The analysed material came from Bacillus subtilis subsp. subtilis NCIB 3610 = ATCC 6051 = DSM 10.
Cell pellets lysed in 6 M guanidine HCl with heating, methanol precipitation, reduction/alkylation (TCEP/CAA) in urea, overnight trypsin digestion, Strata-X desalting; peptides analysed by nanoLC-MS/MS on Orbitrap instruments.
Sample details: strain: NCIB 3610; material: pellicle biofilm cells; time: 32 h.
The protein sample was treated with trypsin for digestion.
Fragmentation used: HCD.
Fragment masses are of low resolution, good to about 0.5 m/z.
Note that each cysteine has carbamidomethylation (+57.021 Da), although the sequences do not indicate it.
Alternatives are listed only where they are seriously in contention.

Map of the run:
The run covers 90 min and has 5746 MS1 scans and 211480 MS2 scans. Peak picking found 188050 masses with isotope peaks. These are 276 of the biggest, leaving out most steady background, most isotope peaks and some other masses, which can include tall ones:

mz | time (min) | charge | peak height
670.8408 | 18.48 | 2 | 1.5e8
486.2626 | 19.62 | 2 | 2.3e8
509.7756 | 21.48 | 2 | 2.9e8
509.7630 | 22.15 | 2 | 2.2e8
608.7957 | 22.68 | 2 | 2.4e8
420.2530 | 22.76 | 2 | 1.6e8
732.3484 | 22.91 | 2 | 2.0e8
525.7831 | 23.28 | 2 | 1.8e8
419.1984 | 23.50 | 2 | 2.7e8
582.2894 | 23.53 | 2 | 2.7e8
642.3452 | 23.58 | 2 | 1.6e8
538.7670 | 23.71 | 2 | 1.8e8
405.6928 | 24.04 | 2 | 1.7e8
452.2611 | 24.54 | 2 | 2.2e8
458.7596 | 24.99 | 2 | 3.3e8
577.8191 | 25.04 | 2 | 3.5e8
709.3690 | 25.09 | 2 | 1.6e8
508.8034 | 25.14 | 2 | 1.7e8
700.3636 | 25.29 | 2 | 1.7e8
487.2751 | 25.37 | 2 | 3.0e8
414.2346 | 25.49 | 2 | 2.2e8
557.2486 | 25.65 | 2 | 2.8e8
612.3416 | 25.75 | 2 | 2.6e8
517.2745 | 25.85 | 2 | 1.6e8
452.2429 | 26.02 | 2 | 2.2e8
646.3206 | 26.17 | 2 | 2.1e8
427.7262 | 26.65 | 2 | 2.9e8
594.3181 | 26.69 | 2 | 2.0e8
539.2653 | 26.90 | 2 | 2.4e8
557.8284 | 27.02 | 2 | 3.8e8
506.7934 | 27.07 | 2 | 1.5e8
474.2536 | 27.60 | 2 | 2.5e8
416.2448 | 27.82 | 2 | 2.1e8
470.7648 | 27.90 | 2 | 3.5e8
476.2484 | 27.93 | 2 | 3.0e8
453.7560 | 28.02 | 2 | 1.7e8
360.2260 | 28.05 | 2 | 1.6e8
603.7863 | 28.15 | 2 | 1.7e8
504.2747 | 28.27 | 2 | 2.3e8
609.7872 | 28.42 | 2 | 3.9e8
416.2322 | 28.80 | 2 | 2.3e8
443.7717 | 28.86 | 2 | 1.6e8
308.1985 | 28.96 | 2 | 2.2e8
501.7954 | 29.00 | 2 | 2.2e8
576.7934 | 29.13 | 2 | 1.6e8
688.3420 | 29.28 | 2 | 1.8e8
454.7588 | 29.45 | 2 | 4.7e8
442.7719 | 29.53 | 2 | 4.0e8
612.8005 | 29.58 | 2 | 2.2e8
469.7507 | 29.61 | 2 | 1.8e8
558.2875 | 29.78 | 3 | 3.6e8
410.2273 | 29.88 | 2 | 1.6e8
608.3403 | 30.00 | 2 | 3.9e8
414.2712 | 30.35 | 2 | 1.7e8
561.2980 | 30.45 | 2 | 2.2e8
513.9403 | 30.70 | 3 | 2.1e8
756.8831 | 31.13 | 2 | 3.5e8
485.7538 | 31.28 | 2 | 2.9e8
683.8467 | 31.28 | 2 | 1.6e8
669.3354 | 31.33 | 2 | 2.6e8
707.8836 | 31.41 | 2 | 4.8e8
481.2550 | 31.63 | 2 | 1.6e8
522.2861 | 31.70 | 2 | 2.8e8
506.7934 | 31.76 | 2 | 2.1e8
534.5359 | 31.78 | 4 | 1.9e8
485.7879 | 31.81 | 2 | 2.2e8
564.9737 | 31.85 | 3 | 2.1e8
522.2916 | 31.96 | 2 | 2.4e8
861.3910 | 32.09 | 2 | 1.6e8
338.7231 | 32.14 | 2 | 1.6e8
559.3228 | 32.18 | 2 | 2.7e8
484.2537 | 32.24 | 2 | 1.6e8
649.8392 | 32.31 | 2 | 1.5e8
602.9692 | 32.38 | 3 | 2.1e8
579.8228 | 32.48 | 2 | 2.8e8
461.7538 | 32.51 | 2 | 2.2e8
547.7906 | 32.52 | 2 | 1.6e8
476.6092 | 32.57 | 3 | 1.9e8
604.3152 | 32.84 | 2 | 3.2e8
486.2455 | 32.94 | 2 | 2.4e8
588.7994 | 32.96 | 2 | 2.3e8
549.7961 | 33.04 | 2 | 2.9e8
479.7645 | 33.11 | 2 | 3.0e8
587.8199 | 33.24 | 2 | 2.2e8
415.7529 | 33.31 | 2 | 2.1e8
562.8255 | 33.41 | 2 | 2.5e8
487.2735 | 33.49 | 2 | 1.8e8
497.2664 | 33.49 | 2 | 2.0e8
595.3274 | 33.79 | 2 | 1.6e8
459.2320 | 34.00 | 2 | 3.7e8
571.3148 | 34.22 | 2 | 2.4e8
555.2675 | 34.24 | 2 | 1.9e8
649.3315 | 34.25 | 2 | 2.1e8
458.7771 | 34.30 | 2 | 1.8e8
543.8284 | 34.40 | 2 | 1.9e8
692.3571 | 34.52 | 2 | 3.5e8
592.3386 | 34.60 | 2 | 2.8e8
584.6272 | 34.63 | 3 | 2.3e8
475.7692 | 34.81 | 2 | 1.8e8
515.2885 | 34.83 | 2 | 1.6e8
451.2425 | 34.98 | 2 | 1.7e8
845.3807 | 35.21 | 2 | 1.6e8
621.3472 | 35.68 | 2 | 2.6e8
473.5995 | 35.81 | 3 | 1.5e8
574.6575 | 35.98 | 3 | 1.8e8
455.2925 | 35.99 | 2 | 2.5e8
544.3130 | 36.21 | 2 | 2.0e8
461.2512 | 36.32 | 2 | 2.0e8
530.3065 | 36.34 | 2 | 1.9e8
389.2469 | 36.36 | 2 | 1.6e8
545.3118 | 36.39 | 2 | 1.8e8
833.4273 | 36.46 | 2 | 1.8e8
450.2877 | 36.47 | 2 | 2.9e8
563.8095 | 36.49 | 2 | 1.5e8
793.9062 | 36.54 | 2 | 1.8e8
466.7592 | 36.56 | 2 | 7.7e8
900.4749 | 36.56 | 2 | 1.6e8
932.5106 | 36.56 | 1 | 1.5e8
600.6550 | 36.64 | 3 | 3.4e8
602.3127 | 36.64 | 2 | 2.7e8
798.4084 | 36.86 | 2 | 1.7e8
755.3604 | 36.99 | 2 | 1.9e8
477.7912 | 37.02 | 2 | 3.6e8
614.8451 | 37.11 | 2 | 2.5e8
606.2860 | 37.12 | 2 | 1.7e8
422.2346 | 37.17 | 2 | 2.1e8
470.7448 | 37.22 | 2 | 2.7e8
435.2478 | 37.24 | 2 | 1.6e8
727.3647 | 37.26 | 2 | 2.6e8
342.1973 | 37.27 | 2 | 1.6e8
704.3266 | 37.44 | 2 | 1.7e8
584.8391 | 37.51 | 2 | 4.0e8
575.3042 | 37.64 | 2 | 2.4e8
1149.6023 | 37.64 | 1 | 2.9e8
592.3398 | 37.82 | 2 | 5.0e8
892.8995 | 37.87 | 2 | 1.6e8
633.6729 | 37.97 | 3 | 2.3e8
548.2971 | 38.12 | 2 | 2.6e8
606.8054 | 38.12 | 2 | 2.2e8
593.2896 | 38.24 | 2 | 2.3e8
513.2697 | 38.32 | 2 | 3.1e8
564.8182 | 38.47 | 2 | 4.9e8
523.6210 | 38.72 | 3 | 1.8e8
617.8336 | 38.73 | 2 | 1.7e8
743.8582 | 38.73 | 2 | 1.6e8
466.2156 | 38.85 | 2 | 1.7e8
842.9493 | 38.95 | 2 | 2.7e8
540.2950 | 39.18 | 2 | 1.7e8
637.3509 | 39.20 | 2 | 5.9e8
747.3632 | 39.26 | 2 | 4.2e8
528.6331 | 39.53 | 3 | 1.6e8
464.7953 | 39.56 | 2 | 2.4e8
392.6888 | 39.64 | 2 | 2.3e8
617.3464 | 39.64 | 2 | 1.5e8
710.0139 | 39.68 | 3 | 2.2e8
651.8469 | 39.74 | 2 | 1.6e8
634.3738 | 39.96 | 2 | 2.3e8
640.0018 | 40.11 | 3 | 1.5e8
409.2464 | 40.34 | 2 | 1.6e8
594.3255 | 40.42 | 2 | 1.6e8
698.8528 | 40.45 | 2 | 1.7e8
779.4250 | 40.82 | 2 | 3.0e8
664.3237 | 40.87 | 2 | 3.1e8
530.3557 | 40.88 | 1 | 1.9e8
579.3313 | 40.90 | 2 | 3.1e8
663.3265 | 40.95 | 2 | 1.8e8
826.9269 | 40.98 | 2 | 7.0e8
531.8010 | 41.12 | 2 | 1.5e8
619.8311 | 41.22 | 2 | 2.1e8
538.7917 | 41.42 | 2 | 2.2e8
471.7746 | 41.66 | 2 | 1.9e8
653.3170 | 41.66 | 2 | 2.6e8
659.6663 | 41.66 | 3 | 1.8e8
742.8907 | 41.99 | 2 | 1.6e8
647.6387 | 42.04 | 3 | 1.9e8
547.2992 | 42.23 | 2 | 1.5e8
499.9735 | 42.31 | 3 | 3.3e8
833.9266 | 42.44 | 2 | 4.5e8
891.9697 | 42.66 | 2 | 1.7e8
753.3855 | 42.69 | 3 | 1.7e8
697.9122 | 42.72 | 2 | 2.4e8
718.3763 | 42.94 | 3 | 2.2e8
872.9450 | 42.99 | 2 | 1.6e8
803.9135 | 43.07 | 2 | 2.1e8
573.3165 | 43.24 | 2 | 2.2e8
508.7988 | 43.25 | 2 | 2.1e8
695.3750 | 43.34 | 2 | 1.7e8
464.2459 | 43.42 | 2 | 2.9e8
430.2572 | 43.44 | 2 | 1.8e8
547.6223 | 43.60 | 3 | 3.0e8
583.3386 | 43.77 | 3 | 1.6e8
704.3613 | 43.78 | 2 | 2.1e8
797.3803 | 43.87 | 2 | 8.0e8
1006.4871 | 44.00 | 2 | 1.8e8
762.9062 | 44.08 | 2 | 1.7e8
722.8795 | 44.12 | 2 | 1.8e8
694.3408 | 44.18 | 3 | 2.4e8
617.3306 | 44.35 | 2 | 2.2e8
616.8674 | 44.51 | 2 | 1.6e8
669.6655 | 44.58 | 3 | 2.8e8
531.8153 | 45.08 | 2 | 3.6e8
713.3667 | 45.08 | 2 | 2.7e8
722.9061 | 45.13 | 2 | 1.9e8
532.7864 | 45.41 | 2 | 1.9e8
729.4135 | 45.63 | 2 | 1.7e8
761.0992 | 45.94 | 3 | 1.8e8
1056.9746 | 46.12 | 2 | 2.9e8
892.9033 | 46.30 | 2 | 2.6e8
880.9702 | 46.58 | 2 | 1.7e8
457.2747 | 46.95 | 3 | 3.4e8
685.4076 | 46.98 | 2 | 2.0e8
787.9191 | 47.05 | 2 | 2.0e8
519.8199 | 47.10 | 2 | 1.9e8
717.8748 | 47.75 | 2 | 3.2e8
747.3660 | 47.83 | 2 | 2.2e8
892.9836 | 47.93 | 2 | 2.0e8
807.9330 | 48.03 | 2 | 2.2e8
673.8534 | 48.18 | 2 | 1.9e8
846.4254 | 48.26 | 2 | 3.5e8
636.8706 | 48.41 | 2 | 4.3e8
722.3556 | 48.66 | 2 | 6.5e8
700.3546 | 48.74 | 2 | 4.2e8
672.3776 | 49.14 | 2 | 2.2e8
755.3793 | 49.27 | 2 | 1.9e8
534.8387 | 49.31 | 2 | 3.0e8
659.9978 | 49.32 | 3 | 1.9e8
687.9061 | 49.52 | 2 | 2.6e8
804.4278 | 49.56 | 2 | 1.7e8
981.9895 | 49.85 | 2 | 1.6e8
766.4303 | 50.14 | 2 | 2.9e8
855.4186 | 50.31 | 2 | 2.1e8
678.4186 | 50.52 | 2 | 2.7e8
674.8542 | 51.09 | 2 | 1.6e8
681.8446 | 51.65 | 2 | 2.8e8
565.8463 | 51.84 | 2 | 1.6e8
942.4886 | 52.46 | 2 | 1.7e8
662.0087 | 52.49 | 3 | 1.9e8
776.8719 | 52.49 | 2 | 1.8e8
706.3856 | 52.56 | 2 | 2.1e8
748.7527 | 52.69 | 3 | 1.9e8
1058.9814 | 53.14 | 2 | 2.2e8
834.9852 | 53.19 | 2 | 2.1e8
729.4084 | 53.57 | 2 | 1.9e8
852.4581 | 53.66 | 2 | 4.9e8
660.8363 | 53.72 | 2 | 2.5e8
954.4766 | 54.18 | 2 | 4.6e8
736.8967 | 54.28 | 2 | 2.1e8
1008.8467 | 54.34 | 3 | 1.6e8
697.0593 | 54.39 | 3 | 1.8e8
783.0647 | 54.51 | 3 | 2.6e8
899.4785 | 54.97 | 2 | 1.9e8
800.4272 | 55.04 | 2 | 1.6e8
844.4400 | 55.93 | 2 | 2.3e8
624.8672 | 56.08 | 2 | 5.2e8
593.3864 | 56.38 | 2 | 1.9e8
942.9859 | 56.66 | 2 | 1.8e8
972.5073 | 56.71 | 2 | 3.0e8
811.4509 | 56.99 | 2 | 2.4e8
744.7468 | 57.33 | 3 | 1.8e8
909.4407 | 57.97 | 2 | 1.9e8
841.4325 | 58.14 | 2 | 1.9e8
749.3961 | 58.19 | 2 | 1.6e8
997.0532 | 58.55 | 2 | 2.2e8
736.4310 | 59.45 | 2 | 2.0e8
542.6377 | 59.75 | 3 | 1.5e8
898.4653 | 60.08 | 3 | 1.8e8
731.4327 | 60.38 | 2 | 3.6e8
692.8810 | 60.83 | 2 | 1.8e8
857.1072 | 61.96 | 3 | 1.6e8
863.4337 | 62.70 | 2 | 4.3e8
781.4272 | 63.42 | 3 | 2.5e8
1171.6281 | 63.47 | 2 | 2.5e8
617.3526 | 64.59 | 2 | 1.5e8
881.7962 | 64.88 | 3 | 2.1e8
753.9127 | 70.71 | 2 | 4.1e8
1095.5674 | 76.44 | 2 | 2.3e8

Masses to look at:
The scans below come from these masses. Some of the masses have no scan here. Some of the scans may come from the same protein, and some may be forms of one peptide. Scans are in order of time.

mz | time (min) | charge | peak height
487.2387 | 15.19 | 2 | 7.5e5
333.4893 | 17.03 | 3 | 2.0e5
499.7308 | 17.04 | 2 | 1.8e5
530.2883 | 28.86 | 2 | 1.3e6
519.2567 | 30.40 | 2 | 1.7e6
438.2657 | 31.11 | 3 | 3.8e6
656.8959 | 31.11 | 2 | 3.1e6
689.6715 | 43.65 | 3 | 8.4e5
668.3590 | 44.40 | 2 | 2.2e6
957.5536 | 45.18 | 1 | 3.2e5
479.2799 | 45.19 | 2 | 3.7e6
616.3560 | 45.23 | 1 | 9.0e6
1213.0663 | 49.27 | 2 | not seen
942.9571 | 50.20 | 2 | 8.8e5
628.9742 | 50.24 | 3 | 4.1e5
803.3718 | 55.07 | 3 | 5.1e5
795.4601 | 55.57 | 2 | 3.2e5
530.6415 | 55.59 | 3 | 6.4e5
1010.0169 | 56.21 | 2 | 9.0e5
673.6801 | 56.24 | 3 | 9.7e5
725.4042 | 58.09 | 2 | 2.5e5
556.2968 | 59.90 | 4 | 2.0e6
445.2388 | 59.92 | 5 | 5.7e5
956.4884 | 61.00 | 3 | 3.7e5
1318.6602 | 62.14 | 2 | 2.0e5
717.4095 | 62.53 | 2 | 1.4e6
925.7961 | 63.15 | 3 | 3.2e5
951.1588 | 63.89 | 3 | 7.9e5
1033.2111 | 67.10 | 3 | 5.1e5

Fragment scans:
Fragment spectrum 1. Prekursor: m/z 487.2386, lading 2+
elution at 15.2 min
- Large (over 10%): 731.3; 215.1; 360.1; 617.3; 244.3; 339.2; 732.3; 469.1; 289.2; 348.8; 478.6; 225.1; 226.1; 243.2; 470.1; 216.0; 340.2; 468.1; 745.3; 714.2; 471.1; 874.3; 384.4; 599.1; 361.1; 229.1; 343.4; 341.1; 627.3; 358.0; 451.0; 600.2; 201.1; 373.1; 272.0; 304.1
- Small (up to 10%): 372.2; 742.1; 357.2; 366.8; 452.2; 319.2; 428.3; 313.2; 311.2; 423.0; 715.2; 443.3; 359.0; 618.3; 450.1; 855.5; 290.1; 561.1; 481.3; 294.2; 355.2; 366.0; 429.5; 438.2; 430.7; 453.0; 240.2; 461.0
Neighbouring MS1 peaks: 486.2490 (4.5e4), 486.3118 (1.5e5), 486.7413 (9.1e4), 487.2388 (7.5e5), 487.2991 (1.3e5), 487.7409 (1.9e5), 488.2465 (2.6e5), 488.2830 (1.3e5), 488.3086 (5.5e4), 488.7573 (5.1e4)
Annotation: 215.1: a2, 225.1: b2-H2O, 243.2: b2, 272.0: y2-NH3, 289.2: y2, 339.2: b3-H2O, 357.2: b3, 360.1: y3, 361.1: y3 isotope, 423.0: y7²⁺, 468.1: b4-H2O, 478.6: precursor-H2O²⁺, 617.3: y5, 618.3: y5 isotope, 731.3: y6, 732.3: y6 isotope
ID: ELNEQANR (95%)
Protein: Plipastatin synthase subunit D (ppsD, P94459)

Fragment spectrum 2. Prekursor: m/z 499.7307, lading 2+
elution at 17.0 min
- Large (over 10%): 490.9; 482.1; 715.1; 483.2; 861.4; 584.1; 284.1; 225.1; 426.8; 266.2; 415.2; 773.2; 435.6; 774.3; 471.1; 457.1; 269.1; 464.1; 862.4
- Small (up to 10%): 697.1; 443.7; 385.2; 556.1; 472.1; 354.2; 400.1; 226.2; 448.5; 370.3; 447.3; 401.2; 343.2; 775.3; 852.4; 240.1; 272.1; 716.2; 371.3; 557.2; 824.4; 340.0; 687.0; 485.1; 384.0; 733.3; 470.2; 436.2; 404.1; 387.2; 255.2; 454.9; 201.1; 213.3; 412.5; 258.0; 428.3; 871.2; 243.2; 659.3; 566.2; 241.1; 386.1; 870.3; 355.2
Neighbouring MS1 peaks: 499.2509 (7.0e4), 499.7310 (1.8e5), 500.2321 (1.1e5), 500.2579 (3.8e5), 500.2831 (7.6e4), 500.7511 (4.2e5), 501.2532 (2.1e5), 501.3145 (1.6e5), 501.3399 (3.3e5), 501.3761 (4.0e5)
Annotation: 225.1: b2, 266.2: y2-H2O, 284.1: y2, 340.0: b3, 415.2: y3, 471.1: b4, 490.9: precursor-H2O²⁺, 566.2: b5-H2O, 584.1: b5, 659.3: y5, 715.1: b6, 716.2: b6 isotope, 852.4: b7, 861.4: y7, 862.4: y7 isotope
ID: HSDMIMHK (99%)
Protein: Plipastatin synthase subunit D (ppsD, P94459)

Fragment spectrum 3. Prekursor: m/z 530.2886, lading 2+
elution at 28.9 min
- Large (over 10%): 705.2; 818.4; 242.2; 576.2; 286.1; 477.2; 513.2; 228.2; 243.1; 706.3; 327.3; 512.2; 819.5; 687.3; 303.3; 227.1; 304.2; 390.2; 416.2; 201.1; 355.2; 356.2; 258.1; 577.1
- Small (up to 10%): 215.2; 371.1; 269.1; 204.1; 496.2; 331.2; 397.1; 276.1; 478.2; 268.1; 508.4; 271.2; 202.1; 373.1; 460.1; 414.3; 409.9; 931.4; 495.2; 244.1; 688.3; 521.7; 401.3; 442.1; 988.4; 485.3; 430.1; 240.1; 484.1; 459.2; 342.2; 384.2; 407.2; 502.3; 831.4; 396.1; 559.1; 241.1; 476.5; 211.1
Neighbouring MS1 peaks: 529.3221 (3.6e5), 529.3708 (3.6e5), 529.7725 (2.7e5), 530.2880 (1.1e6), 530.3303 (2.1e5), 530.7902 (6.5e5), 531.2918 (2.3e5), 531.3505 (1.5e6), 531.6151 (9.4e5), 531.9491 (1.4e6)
Annotation: 242.2: b3, 258.1: y2-H2O, 276.1: y2, 327.3: a4, 355.2: b4, 373.1: y3-NH3, 390.2: y3, 459.2: y4-H2O, 460.1: y4-NH3, 477.2: y4, 478.2: y4 isotope, 484.1: b5, 559.1: y5-NH3, 576.2: y5, 577.1: y5 isotope, 687.3: y6-H2O, 705.2: y6, 706.3: y6 isotope, 818.4: y7, 819.5: y7 isotope, 931.4: y8, 988.4: y9
ID: AGLIEVSNEK (99%)
Protein: Plipastatin synthase subunit D (ppsD, P94459)

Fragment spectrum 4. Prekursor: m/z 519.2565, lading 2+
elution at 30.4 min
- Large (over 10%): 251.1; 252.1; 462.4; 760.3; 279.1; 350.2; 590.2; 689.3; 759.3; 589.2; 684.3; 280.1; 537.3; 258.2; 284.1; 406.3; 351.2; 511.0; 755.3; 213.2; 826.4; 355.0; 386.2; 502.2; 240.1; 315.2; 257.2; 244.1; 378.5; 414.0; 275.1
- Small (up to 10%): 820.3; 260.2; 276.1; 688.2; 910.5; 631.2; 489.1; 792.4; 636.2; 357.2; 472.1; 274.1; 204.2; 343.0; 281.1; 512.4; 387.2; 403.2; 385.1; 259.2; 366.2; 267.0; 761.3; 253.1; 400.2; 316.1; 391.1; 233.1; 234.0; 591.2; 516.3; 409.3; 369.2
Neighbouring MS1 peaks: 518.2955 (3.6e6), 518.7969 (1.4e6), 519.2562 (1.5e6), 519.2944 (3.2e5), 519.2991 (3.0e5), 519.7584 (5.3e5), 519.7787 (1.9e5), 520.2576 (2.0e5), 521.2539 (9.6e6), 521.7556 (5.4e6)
Annotation: 251.1: a2, 257.2: y2-H2O, 275.1: y2, 279.1: b2, 350.2: b3, 385.1: y3-H2O, 386.2: y3-NH3, 403.2: y3, 589.2: y4, 688.2: y5, 759.3: y6
ID: DYAVWQQK (98%)
Protein: Plipastatin synthase subunit D (ppsD, P94459)

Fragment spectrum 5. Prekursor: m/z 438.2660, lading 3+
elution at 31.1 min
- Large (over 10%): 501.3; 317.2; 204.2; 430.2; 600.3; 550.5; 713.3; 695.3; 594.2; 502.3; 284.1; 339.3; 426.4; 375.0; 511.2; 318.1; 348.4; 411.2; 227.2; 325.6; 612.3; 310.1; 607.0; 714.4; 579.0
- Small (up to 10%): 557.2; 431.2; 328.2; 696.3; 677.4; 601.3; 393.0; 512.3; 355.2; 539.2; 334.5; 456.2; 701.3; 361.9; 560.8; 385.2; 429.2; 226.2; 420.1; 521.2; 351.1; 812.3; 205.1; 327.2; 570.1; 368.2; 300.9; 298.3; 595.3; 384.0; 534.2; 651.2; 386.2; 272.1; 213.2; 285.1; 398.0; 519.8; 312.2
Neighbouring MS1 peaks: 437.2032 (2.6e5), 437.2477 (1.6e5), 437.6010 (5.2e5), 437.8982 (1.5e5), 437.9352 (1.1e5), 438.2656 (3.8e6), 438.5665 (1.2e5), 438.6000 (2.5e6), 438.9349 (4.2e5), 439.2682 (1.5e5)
Annotation: 204.2: y2, 300.9: y6²⁺, 317.2: y3, 348.4: b7-H2O²⁺, 351.1: y7²⁺, 430.2: y4, 431.2: y4 isotope, 501.3: y5, 502.3: y5 isotope, 511.2: b5, 579.0: y11²⁺, 594.2: b6-H2O, 600.3: y6, 601.3: y6 isotope, 612.3: b6, 695.3: b7-H2O, 696.3: b7-H2O isotope, 701.3: y7, 713.3: b7, 714.4: b7 isotope
ID: GVKPETTVAIIGK (99%)
Protein: Plipastatin synthase subunit D (ppsD, P94459)

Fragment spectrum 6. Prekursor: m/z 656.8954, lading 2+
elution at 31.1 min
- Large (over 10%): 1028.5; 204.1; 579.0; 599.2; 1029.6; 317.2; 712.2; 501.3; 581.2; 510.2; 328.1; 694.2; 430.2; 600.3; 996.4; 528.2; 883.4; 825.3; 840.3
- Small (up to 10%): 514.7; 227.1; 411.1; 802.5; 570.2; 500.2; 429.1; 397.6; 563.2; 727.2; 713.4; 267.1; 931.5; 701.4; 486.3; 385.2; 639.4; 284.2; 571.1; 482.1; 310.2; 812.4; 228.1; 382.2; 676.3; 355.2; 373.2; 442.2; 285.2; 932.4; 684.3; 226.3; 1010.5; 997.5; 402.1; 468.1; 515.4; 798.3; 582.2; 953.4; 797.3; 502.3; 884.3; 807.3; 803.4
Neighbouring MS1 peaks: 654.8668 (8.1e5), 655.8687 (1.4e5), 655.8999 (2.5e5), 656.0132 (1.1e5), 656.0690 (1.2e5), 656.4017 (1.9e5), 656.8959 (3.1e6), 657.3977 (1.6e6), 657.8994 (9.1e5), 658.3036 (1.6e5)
The same neutral mass as scan 5, in a different charge state and at about the same time. The peaks in common include that scan's b7, y2, y3, y4, y5, y6, y7 and y11²⁺.
Annotation: 204.1: y2, 267.1: b3-H2O, 285.2: b3, 317.2: y3, 382.2: b4, 430.2: y4, 501.3: y5, 502.3: y5 isotope, 514.7: y10²⁺, 579.0: y11²⁺, 600.3: y6, 684.3: y7-NH3, 701.4: y7, 713.4: b7, 802.5: y8, 803.4: y8 isotope, 812.4: b8, 883.4: b9, 884.3: b9 isotope, 931.5: y9, 932.4: y9 isotope, 996.4: b10, 997.5: b10 isotope, 1010.5: y10-H2O, 1028.5: y10, 1029.6: y10 isotope
ID: GVKPETTVAIIGK (99%)
Protein: Plipastatin synthase subunit D (ppsD, P94459)

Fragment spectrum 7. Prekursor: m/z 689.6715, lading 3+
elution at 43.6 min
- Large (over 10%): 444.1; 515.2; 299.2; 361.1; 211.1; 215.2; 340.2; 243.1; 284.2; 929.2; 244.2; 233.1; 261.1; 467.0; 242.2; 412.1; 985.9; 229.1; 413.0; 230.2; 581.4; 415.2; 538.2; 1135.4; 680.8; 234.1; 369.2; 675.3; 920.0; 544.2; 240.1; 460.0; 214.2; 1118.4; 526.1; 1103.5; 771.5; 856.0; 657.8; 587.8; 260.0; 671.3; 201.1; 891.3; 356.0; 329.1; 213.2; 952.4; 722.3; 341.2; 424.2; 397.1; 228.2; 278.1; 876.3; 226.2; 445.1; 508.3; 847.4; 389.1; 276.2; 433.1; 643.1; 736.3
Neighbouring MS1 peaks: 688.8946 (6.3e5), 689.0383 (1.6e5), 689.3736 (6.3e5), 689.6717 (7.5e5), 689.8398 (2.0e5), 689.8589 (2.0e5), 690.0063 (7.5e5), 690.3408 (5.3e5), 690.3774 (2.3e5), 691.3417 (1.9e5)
Annotation: 228.2: b2-H2O, 361.1: b3, 444.1: y4, 445.1: y4 isotope, 508.3: b8²⁺, 581.4: y5
ID: MNDVQLQWNDLEHPISK (75%)
Protein: Plipastatin synthase subunit D (ppsD, P94459), if the peptide is right

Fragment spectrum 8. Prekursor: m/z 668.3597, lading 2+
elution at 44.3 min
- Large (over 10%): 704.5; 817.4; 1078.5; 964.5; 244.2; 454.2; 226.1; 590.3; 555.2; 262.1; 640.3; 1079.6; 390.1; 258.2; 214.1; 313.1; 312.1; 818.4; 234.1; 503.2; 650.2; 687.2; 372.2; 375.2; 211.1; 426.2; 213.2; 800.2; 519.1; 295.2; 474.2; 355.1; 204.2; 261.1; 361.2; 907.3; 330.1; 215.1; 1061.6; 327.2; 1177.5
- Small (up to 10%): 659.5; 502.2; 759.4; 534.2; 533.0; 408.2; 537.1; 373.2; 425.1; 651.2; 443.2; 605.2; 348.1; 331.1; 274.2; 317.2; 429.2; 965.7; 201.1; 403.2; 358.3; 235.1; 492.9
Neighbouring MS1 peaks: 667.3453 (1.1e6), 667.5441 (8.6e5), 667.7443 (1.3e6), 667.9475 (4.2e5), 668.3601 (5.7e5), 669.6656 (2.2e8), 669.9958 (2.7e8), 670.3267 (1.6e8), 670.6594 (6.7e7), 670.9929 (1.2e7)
Annotation: 258.2: b3, 262.1: y2, 355.1: b4-NH3, 372.2: b4 or y3-H2O, 390.1: y3, 502.2: b5-NH3, 503.2: y4, 519.1: b5, 590.3: y5, 659.5: precursor-H2O²⁺, 704.5: y6, 817.4: y7, 818.4: y7 isotope, 964.5: y8, 965.7: y8 isotope, 1078.5: y9, 1079.6: y9 isotope, 1177.5: y10
ID: SAVNFLNSLQSR (90%)
Protein: Plipastatin synthase subunit D (ppsD, P94459)

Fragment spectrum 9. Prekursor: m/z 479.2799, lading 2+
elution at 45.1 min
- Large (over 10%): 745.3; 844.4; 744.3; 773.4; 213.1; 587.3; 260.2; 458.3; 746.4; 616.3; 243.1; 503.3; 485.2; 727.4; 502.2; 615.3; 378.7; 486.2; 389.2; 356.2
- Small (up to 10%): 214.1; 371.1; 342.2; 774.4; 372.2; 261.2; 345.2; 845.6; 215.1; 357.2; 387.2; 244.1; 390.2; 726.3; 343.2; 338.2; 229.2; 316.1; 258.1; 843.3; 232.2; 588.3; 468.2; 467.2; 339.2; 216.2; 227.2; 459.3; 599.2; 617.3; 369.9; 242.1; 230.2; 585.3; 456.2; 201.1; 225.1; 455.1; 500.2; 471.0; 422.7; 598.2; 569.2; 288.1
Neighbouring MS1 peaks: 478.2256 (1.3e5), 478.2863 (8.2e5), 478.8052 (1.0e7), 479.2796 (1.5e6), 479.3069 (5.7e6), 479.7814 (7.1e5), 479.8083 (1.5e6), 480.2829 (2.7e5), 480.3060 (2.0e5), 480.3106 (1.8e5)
Annotation: 232.2: y2, 345.2: y3, 371.1: b3, 387.2: y6²⁺, 422.7: y7²⁺, 458.3: y4, 459.3: y4 isotope, 500.2: b4, 569.2: y5-H2O, 585.3: a5, 587.3: y5, 588.3: y5 isotope, 726.3: b6, 773.4: y6, 774.4: y6 isotope, 844.4: y7, 845.6: y7 isotope
ID: IAWELIGR (99%)
Protein: Plipastatin synthase subunit D (ppsD, P94459)

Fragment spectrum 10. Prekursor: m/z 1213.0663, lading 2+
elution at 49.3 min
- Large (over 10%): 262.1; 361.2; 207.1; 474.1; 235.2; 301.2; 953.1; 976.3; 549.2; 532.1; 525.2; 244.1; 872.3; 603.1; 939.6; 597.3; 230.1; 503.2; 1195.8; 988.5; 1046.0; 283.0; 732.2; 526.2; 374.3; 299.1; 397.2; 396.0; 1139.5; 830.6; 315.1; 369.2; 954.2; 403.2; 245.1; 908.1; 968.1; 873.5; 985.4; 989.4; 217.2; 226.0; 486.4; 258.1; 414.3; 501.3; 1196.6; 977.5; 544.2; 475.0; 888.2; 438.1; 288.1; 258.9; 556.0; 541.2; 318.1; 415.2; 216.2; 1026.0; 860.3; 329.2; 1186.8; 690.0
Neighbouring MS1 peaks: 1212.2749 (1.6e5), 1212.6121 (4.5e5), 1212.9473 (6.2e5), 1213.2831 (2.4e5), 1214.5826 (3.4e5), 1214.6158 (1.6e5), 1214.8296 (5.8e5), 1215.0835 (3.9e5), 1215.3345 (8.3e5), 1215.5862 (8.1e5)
Annotation: 230.1: b2, 262.1: y2, 283.0: b3-H2O, 301.2: b3, 361.2: y3, 414.3: b4, 474.1: y4, 475.0: y4 isotope, 525.2: b5-H2O, 603.1: y5, 732.2: y6, 976.3: y8, 1139.5: y9
ID: QTALEAYEHQDYPFEELVDK (99%)
Protein: Plipastatin synthase subunit D (ppsD, P94459)

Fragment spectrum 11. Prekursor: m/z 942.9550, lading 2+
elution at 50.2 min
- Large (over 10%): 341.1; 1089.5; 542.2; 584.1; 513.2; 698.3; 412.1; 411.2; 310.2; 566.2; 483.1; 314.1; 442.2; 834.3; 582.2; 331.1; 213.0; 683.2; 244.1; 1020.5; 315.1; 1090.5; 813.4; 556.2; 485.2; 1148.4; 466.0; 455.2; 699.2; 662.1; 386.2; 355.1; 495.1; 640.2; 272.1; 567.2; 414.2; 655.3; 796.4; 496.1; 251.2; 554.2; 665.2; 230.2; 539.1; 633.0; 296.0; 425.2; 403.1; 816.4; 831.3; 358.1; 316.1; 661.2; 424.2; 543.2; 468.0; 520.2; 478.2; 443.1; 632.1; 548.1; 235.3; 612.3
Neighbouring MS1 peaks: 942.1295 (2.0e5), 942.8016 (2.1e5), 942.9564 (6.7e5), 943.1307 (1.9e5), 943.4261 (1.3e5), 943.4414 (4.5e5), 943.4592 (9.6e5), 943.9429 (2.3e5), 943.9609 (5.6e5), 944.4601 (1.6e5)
Annotation: 296.0: b3-H2O, 310.2: y2, 314.1: b3, 411.2: y3, 414.2: a4, 424.2: b4-H2O, 425.2: b4-NH3, 442.2: b4, 443.1: b4 isotope, 485.2: a5, 495.1: b5-H2O, 513.2: b5, 542.2: y4, 543.2: y4 isotope, 556.2: a6, 566.2: b6-H2O, 584.1: b6, 655.3: a7, 683.2: b7, 698.3: y6, 699.2: y6 isotope, 796.4: b8, 813.4: y7, 1089.5: y9, 1090.5: y9 isotope
ID: TPDQAAVIFEDGVMTYK (99%)
Protein: Plipastatin synthase subunit D (ppsD, P94459)

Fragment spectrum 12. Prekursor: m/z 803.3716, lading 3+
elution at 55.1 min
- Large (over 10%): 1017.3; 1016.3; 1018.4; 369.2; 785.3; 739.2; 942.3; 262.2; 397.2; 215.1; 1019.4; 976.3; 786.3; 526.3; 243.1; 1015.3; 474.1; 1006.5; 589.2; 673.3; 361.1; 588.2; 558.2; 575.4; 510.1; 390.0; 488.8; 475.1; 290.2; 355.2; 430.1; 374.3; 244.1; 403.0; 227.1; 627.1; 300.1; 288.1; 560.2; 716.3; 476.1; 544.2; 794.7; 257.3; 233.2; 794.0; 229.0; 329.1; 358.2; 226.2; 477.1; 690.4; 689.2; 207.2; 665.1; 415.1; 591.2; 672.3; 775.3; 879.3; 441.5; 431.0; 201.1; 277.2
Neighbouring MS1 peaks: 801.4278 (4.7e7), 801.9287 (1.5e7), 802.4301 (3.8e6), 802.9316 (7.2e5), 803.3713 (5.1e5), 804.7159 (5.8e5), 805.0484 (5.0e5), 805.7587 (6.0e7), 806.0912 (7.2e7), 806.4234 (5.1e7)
Compared with scan 10, this peptide measures about 17.03 Da lighter. Recurring here: that scan's y2, y3, y4 and y8. Moved by the same mass: that scan's b4 to 397.2.
Annotation: 262.2: y2, 361.1: y3, 397.2: b4, 474.1: y4, 488.8: y8²⁺, 526.3: b5, 879.3: y7, 942.3: y15²⁺, 976.3: y8, 1006.5: y16²⁺
ID: (pyro)-QTALEAYEHQDYPFEELVDK (90%)
Protein: Plipastatin synthase subunit D (ppsD, P94459)

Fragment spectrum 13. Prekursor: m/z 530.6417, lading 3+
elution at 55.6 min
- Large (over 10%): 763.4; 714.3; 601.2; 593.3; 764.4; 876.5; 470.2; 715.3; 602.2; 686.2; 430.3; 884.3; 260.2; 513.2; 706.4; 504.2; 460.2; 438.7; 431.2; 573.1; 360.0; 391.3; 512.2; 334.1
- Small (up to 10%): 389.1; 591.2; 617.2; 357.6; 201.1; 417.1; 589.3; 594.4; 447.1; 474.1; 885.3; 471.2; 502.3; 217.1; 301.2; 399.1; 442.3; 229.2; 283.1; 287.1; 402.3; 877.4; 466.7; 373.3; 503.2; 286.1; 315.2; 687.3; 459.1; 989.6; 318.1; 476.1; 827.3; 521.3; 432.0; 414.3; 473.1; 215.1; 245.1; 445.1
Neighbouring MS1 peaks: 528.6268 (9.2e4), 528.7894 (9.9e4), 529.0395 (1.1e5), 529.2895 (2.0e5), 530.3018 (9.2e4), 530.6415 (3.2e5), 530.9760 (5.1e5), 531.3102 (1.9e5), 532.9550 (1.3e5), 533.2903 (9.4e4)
Annotation: 260.2: y2, 301.2: b5²⁺, 357.6: b6²⁺, 373.3: y3, 414.3: b7²⁺, 430.3: y4, 438.7: y8²⁺, 470.2: b4, 471.2: b4 isotope, 593.3: y5, 594.4: y5 isotope, 601.2: b5, 602.2: b5 isotope, 706.4: y6, 714.3: b6, 715.3: b6 isotope, 763.4: y7, 764.4: y7 isotope, 827.3: b7, 876.5: y8, 877.4: y8 isotope, 884.3: b8, 885.3: b8 isotope, 989.6: y9
ID: RSPEMLLGIYGILK (99%)
Protein: Plipastatin synthase subunit D (ppsD, P94459)

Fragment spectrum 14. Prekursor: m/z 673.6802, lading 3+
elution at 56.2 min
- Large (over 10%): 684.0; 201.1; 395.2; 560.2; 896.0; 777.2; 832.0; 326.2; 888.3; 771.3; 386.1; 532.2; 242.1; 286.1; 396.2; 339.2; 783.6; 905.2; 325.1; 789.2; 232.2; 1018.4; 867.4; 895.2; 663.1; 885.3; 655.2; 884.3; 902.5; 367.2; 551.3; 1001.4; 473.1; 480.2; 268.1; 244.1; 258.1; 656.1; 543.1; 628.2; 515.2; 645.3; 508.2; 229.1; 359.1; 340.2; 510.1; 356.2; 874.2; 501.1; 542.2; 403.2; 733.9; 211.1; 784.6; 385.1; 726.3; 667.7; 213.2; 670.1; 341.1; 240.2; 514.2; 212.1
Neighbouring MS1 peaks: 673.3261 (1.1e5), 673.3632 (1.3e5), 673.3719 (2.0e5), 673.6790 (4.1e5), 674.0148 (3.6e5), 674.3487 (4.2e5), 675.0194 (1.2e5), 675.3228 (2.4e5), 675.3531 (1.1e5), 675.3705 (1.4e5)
Annotation: 258.1: y2-NH3, 325.1: b3, 385.1: y3-H2O, 403.2: y3, 514.2: y4-H2O, 532.2: y4, 663.1: y5, 667.7: precursor-H2O³⁺, 771.3: b7-H2O, 777.2: y6, 789.2: b7, 884.3: b8-H2O, 902.5: b8, 905.2: y7, 1001.4: b9, 1018.4: y8
ID: NPLFDTTLVLQNMEQQK (99%)
Protein: Plipastatin synthase subunit D (ppsD, P94459)

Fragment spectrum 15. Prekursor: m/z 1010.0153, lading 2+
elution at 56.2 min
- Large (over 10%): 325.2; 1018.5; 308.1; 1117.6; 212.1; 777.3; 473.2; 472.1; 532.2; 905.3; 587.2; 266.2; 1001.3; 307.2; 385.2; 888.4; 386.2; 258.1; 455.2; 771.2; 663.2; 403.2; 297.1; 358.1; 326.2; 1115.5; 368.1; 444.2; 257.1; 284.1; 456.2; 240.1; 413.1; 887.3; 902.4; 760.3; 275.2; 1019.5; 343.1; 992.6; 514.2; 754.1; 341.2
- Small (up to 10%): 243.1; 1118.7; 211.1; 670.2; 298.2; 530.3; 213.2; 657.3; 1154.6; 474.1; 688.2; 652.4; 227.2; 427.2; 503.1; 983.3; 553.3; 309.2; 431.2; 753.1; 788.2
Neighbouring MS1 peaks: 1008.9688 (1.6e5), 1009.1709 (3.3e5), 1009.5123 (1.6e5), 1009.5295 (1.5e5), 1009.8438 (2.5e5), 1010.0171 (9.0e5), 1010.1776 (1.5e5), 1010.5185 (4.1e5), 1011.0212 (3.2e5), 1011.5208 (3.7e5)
Same neutral mass as scan 14, in a different charge state and at about the same time. Shared peaks include scan 14's b3, b8, y3, y4, y5, y6, y7 and y8.
Annotation: 212.1: b2, 257.1: y2-H2O, 258.1: y2-NH3, 275.2: y2, 297.1: a3, 307.2: b3-H2O, 308.1: b3-NH3, 325.2: b3, 385.2: y3-H2O, 403.2: y3, 444.2: a4, 455.2: b4-NH3, 472.1: b4, 514.2: y4-H2O, 532.2: y4, 587.2: b5, 663.2: y5, 670.2: b6-H2O, 688.2: b6, 760.3: y6-NH3, 771.2: b7-H2O, 777.3: y6, 887.3: y7-H2O, 902.4: b8, 905.3: y7, 1018.5: y8, 1019.5: y8 isotope, 1117.6: y9, 1118.7: y9 isotope
ID: NPLFDTTLVLQNMEQQK (99%)
Protein: Plipastatin synthase subunit D (ppsD, P94459)

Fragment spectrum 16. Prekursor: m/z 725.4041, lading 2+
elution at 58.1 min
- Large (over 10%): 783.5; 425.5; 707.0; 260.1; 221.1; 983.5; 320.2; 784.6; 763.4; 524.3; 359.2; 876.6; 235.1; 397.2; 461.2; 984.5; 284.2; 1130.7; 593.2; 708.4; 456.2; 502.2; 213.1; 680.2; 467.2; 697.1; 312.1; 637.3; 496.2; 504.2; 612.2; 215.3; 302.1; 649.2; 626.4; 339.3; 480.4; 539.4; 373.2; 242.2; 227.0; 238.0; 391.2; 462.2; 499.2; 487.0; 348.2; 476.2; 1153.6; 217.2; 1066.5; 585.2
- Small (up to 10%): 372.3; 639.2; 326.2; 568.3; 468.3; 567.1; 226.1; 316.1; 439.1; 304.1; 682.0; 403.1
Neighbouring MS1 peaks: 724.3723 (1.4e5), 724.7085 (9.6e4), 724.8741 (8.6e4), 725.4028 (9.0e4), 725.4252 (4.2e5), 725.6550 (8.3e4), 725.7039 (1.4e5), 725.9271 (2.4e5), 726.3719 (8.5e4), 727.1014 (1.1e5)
Against scan 13, this peptide measures about 140.11 Da lighter. Shared peaks include that scan's y2, y3, y5, y7 and y8. Moved by the same mass: scan 13's b5 to 461.2 (b4 here).
Annotation: 242.2: y2-H2O, 260.1: y2, 373.2: y3, 461.2: b4, 593.2: y5, 682.0: y12²⁺, 763.4: y7, 876.6: y8
ID: SPEM(ox)LLGIYGILK (90%)
Protein: Plipastatin synthase subunit D (ppsD, P94459)

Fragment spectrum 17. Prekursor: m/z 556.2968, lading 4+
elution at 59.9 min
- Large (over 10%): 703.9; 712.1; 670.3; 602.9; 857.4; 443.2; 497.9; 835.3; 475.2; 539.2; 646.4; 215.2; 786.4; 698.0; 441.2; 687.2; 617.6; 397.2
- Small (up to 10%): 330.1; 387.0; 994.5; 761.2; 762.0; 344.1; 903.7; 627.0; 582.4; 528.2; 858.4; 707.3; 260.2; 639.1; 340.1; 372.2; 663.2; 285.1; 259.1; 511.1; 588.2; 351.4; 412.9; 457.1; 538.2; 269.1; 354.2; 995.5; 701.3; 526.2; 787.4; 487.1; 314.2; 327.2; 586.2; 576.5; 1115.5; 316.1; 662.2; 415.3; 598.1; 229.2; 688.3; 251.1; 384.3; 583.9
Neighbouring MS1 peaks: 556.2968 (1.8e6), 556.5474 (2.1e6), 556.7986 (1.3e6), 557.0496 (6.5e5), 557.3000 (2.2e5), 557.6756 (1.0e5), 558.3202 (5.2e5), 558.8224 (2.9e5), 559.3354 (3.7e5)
Annotation: 215.2: b2, 260.2: y2, 397.2: y3, 475.2: y12³⁺, 497.9: y8²⁺, 526.2: y4, 602.9: y15³⁺, 646.4: y16³⁺, 663.2: y11²⁺, 670.3: y17³⁺, 701.3: b6, 703.9: y18³⁺, 712.1: y12²⁺, 761.2: y13²⁺, 786.4: y6, 787.4: y6 isotope, 835.3: y14²⁺, 857.4: y7, 858.4: y7 isotope, 903.7: y15²⁺, 994.5: y8, 1115.5: b10
ID: ITAMHFVPSMLHAFLEHIK (99%)
Protein: Plipastatin synthase subunit D (ppsD, P94459)

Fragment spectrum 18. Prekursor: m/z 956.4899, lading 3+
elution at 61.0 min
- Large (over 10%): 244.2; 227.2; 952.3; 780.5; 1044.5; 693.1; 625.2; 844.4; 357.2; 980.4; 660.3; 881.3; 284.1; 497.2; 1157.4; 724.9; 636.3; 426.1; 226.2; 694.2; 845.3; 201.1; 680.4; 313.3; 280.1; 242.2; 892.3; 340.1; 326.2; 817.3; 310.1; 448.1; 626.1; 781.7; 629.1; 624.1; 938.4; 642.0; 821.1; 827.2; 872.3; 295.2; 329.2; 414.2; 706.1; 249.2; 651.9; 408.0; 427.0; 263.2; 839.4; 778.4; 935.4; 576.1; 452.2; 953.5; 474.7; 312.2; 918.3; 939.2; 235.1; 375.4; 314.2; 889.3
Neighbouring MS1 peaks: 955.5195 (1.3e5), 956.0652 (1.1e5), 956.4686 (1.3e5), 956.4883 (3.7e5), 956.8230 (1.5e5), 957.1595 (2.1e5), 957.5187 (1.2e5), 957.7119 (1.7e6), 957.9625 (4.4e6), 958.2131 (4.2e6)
Annotation: 201.1: b2, 226.2: y2-H2O, 244.2: y2, 448.1: y4, 625.2: b6, 636.3: y6, 693.1: y7, 724.9: b14²⁺, 839.4: b8, 881.3: y9, 935.4: b9-NH3, 952.3: b9, 953.5: b9 isotope, 1044.5: y10, 1157.4: y11
ID: LSNPNVDVLPQSLAYVIYTSGSTGM(ox)PK (99%)
Protein: Plipastatin synthase subunit D (ppsD, P94459)

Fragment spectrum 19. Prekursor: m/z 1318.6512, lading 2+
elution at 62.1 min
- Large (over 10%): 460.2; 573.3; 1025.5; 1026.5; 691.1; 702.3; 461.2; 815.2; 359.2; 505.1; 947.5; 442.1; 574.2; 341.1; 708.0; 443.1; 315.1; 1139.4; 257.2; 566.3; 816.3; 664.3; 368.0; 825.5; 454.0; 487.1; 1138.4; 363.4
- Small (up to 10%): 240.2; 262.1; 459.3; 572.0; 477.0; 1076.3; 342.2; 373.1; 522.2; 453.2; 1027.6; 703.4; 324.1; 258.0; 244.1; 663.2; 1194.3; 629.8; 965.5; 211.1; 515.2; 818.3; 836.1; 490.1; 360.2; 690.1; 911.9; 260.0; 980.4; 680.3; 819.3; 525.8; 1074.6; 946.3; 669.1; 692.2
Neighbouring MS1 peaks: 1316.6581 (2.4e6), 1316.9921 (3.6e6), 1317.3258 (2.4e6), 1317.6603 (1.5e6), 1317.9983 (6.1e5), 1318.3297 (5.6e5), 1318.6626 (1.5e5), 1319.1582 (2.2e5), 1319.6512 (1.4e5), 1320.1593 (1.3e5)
Annotation: 240.2: b2-H2O, 244.1: y2-H2O, 258.0: b2, 262.1: y2, 341.1: b3-H2O, 359.2: b3, 442.1: y4-H2O, 460.2: y4, 461.2: y4 isotope, 505.1: b4-NH3, 522.2: b4, 573.3: y5, 574.2: y5 isotope, 680.3: a5, 691.1: b5-NH3, 692.2: b5-NH3 isotope, 702.3: y6, 703.4: y6 isotope, 708.0: b5, 815.2: y7, 816.3: y7 isotope, 818.3: b6-H2O, 836.1: b6, 946.3: b7-H2O, 947.5: b7-NH3, 1025.5: y9, 1074.6: b8-H2O, 1138.4: y10, 1139.4: y19²⁺
ID: QETYWQQQFSGDLPILELPTDK (99%)
Protein: Plipastatin synthase subunit D (ppsD, P94459)

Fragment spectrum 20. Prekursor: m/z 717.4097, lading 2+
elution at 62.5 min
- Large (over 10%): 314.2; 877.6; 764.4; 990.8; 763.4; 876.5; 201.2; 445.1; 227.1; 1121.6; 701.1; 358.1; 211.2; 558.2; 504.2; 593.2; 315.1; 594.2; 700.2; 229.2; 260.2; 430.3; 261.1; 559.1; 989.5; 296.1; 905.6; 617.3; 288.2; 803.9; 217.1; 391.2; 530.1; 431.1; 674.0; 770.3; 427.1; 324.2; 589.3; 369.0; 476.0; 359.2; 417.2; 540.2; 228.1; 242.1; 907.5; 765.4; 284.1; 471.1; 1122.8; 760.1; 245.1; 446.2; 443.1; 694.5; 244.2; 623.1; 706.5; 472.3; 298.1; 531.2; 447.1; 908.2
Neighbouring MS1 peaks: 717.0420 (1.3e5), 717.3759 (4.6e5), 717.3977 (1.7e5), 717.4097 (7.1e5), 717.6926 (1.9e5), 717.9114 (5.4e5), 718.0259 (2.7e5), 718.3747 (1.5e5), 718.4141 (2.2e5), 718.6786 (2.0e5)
Against scan 16, the neutral mass is about 15.99 Da lighter. Recurring here: that scan's y2, y5, y7 and y8. Moved by the same mass, divided by the ion's charge: that scan's b4 to 445.1, y12²⁺ to 674.0.
Annotation: 242.1: y2-H2O, 260.2: y2, 296.1: b3-H2O, 314.2: b3, 417.2: a4, 427.1: b4-H2O, 430.3: y4, 445.1: b4, 446.2: b4 isotope, 540.2: b5-H2O, 558.2: b5, 593.2: y5, 674.0: y12²⁺, 706.5: y6, 763.4: y7, 876.5: y8, 989.5: y9
ID: SPEMLLGIYGILK (99%)
Protein: Plipastatin synthase subunit D (ppsD, P94459)

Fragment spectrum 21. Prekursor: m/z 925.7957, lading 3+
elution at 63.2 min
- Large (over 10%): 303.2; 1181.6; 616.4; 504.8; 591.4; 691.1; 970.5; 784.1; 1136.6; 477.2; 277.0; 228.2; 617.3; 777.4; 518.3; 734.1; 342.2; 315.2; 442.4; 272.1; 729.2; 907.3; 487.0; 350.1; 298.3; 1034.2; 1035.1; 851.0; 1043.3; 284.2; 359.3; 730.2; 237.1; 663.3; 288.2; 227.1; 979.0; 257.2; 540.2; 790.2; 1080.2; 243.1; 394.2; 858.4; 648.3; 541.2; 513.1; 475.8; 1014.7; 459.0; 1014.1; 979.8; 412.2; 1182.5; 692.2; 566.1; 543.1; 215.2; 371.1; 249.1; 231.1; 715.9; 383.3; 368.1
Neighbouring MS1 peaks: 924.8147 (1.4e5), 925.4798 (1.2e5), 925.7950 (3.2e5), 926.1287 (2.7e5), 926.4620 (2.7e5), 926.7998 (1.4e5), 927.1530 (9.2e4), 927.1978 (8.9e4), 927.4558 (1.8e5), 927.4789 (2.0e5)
Annotation: 303.2: y2, 342.2: b3, 543.1: y9²⁺, 616.4: y5, 648.3: y11²⁺, 691.1: b5, 692.2: b5 isotope, 729.2: y6, 734.1: y13²⁺, 777.4: y14²⁺, 851.0: y15²⁺, 858.4: y7, 979.0: y17²⁺, 1043.3: y18²⁺, 1136.6: y19²⁺, 1181.6: y10, 1182.5: y10 isotope
ID: (pyro)-QETYWQQQFSGDLPILELPTDKR (99%)
Protein: Plipastatin synthase subunit D (ppsD, P94459)

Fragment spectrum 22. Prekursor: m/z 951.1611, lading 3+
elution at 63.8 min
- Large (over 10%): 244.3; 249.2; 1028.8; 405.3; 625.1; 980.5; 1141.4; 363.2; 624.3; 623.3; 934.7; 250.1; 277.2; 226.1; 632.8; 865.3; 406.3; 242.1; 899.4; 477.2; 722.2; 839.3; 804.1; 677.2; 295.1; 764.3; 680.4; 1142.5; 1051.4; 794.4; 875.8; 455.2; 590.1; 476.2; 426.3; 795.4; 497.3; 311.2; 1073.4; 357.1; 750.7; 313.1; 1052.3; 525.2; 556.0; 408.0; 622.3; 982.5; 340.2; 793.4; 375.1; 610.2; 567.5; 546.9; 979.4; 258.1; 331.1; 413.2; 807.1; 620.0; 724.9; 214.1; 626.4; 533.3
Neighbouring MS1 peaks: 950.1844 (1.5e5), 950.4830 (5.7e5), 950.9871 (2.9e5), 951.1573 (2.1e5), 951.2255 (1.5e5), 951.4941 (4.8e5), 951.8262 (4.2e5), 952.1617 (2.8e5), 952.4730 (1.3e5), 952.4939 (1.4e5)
Against scan 18, this peptide measures about 15.99 Da lighter. Recurring here: that scan's b6, b8 and b14²⁺. Shifted by that mass: that scan's y6 to 620.0, y7 to 677.2, y9 to 865.3, y11 to 1141.4.
Annotation: 357.1: y3-H2O, 375.1: y3, 533.3: y5, 620.0: y6, 625.1: b6, 677.2: y7, 680.4: b13-H2O²⁺, 722.2: b7-H2O, 724.9: b14²⁺, 764.3: y8, 794.4: y15²⁺, 839.3: b8, 865.3: y9, 1141.4: y11, 1142.5: y11 isotope
ID: LSNPNVDVLPQSLAYVIYTSGSTGMPK (90%)
Protein: Plipastatin synthase subunit D (ppsD, P94459)

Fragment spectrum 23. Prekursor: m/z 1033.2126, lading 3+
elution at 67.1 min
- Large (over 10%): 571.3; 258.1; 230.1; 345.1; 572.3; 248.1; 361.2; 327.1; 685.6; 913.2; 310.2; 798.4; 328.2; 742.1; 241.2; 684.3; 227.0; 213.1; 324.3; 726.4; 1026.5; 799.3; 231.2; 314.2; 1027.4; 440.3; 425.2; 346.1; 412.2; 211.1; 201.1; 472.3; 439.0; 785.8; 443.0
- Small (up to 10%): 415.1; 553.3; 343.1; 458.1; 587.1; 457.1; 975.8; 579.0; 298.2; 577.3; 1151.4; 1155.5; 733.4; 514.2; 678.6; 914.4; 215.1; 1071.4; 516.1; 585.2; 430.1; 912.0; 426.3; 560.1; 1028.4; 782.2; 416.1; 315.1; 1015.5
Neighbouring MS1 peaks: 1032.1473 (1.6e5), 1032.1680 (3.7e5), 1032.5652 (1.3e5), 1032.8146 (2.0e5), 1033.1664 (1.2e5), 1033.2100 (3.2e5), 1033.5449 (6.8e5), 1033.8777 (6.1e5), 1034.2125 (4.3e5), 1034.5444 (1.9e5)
Annotation: 230.1: a2, 248.1: y2, 258.1: b2, 327.1: b3-H2O, 345.1: b3, 361.2: y3, 430.1: a4, 458.1: b4, 553.3: y5-H2O, 571.3: y5, 572.3: y5 isotope, 577.3: a5, 742.1: y13²⁺, 798.4: y7, 799.3: y7 isotope, 975.8: y18²⁺, 1026.5: y9, 1155.5: y10
ID: WASLFTTLVEHTAASPETELDNIPILTK (99%)
Protein: Plipastatin synthase subunit D (ppsD, P94459)

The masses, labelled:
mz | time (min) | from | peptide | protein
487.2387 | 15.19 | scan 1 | ELNEQANR | ppsD
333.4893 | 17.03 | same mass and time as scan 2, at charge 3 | HSDMIMHK | ppsD
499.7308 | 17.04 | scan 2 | HSDMIMHK | ppsD
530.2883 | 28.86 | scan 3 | AGLIEVSNEK | ppsD
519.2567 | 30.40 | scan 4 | DYAVWQQK | ppsD
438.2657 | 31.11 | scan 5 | GVKPETTVAIIGK | ppsD
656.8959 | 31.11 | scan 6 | GVKPETTVAIIGK | ppsD
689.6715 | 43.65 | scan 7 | MNDVQLQWNDLEHPISK (uncertain) | ppsD, if the peptide is right
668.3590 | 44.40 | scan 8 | SAVNFLNSLQSR | ppsD
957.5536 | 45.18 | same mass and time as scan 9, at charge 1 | IAWELIGR | ppsD
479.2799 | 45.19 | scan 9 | IAWELIGR | ppsD
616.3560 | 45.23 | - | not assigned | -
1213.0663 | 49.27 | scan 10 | QTALEAYEHQDYPFEELVDK | ppsD
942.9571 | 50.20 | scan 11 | TPDQAAVIFEDGVMTYK | ppsD
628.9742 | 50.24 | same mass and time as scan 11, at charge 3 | TPDQAAVIFEDGVMTYK | ppsD
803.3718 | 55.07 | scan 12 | (pyro)-QTALEAYEHQDYPFEELVDK | ppsD
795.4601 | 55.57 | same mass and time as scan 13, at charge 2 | RSPEMLLGIYGILK | ppsD
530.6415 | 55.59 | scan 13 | RSPEMLLGIYGILK | ppsD
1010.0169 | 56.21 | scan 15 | NPLFDTTLVLQNMEQQK | ppsD
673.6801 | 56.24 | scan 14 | NPLFDTTLVLQNMEQQK | ppsD
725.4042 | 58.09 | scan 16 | SPEM(ox)LLGIYGILK | ppsD
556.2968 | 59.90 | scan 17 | ITAMHFVPSMLHAFLEHIK | ppsD
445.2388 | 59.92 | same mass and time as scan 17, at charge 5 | ITAMHFVPSMLHAFLEHIK | ppsD
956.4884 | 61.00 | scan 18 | LSNPNVDVLPQSLAYVIYTSGSTGM(ox)PK | ppsD
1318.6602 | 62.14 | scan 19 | QETYWQQQFSGDLPILELPTDK | ppsD
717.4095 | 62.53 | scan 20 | SPEMLLGIYGILK | ppsD
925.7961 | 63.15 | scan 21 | (pyro)-QETYWQQQFSGDLPILELPTDKR | ppsD
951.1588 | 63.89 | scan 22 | LSNPNVDVLPQSLAYVIYTSGSTGMPK | ppsD
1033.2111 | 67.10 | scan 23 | WASLFTTLVEHTAASPETELDNIPILTK | ppsD

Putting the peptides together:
- Scans 1, 2, 3, 4, 5, 6, 8, 9, 10, 11, 12, 13, 14, 15, 16, 17, 18, 19, 20, 21, 22 and 23: 17 peptides of Plipastatin synthase subunit D (ppsD, P94459). These scans cover residues 1156-1165, 1207-1214, 1224-1246, 1348-1367, 1377-1393, 1445-1472, 1507-1566, 1625-1651, 1659-1670, 1675-1682 and 1727-1745 of its 3603 residues. Scan 7 may belong here too.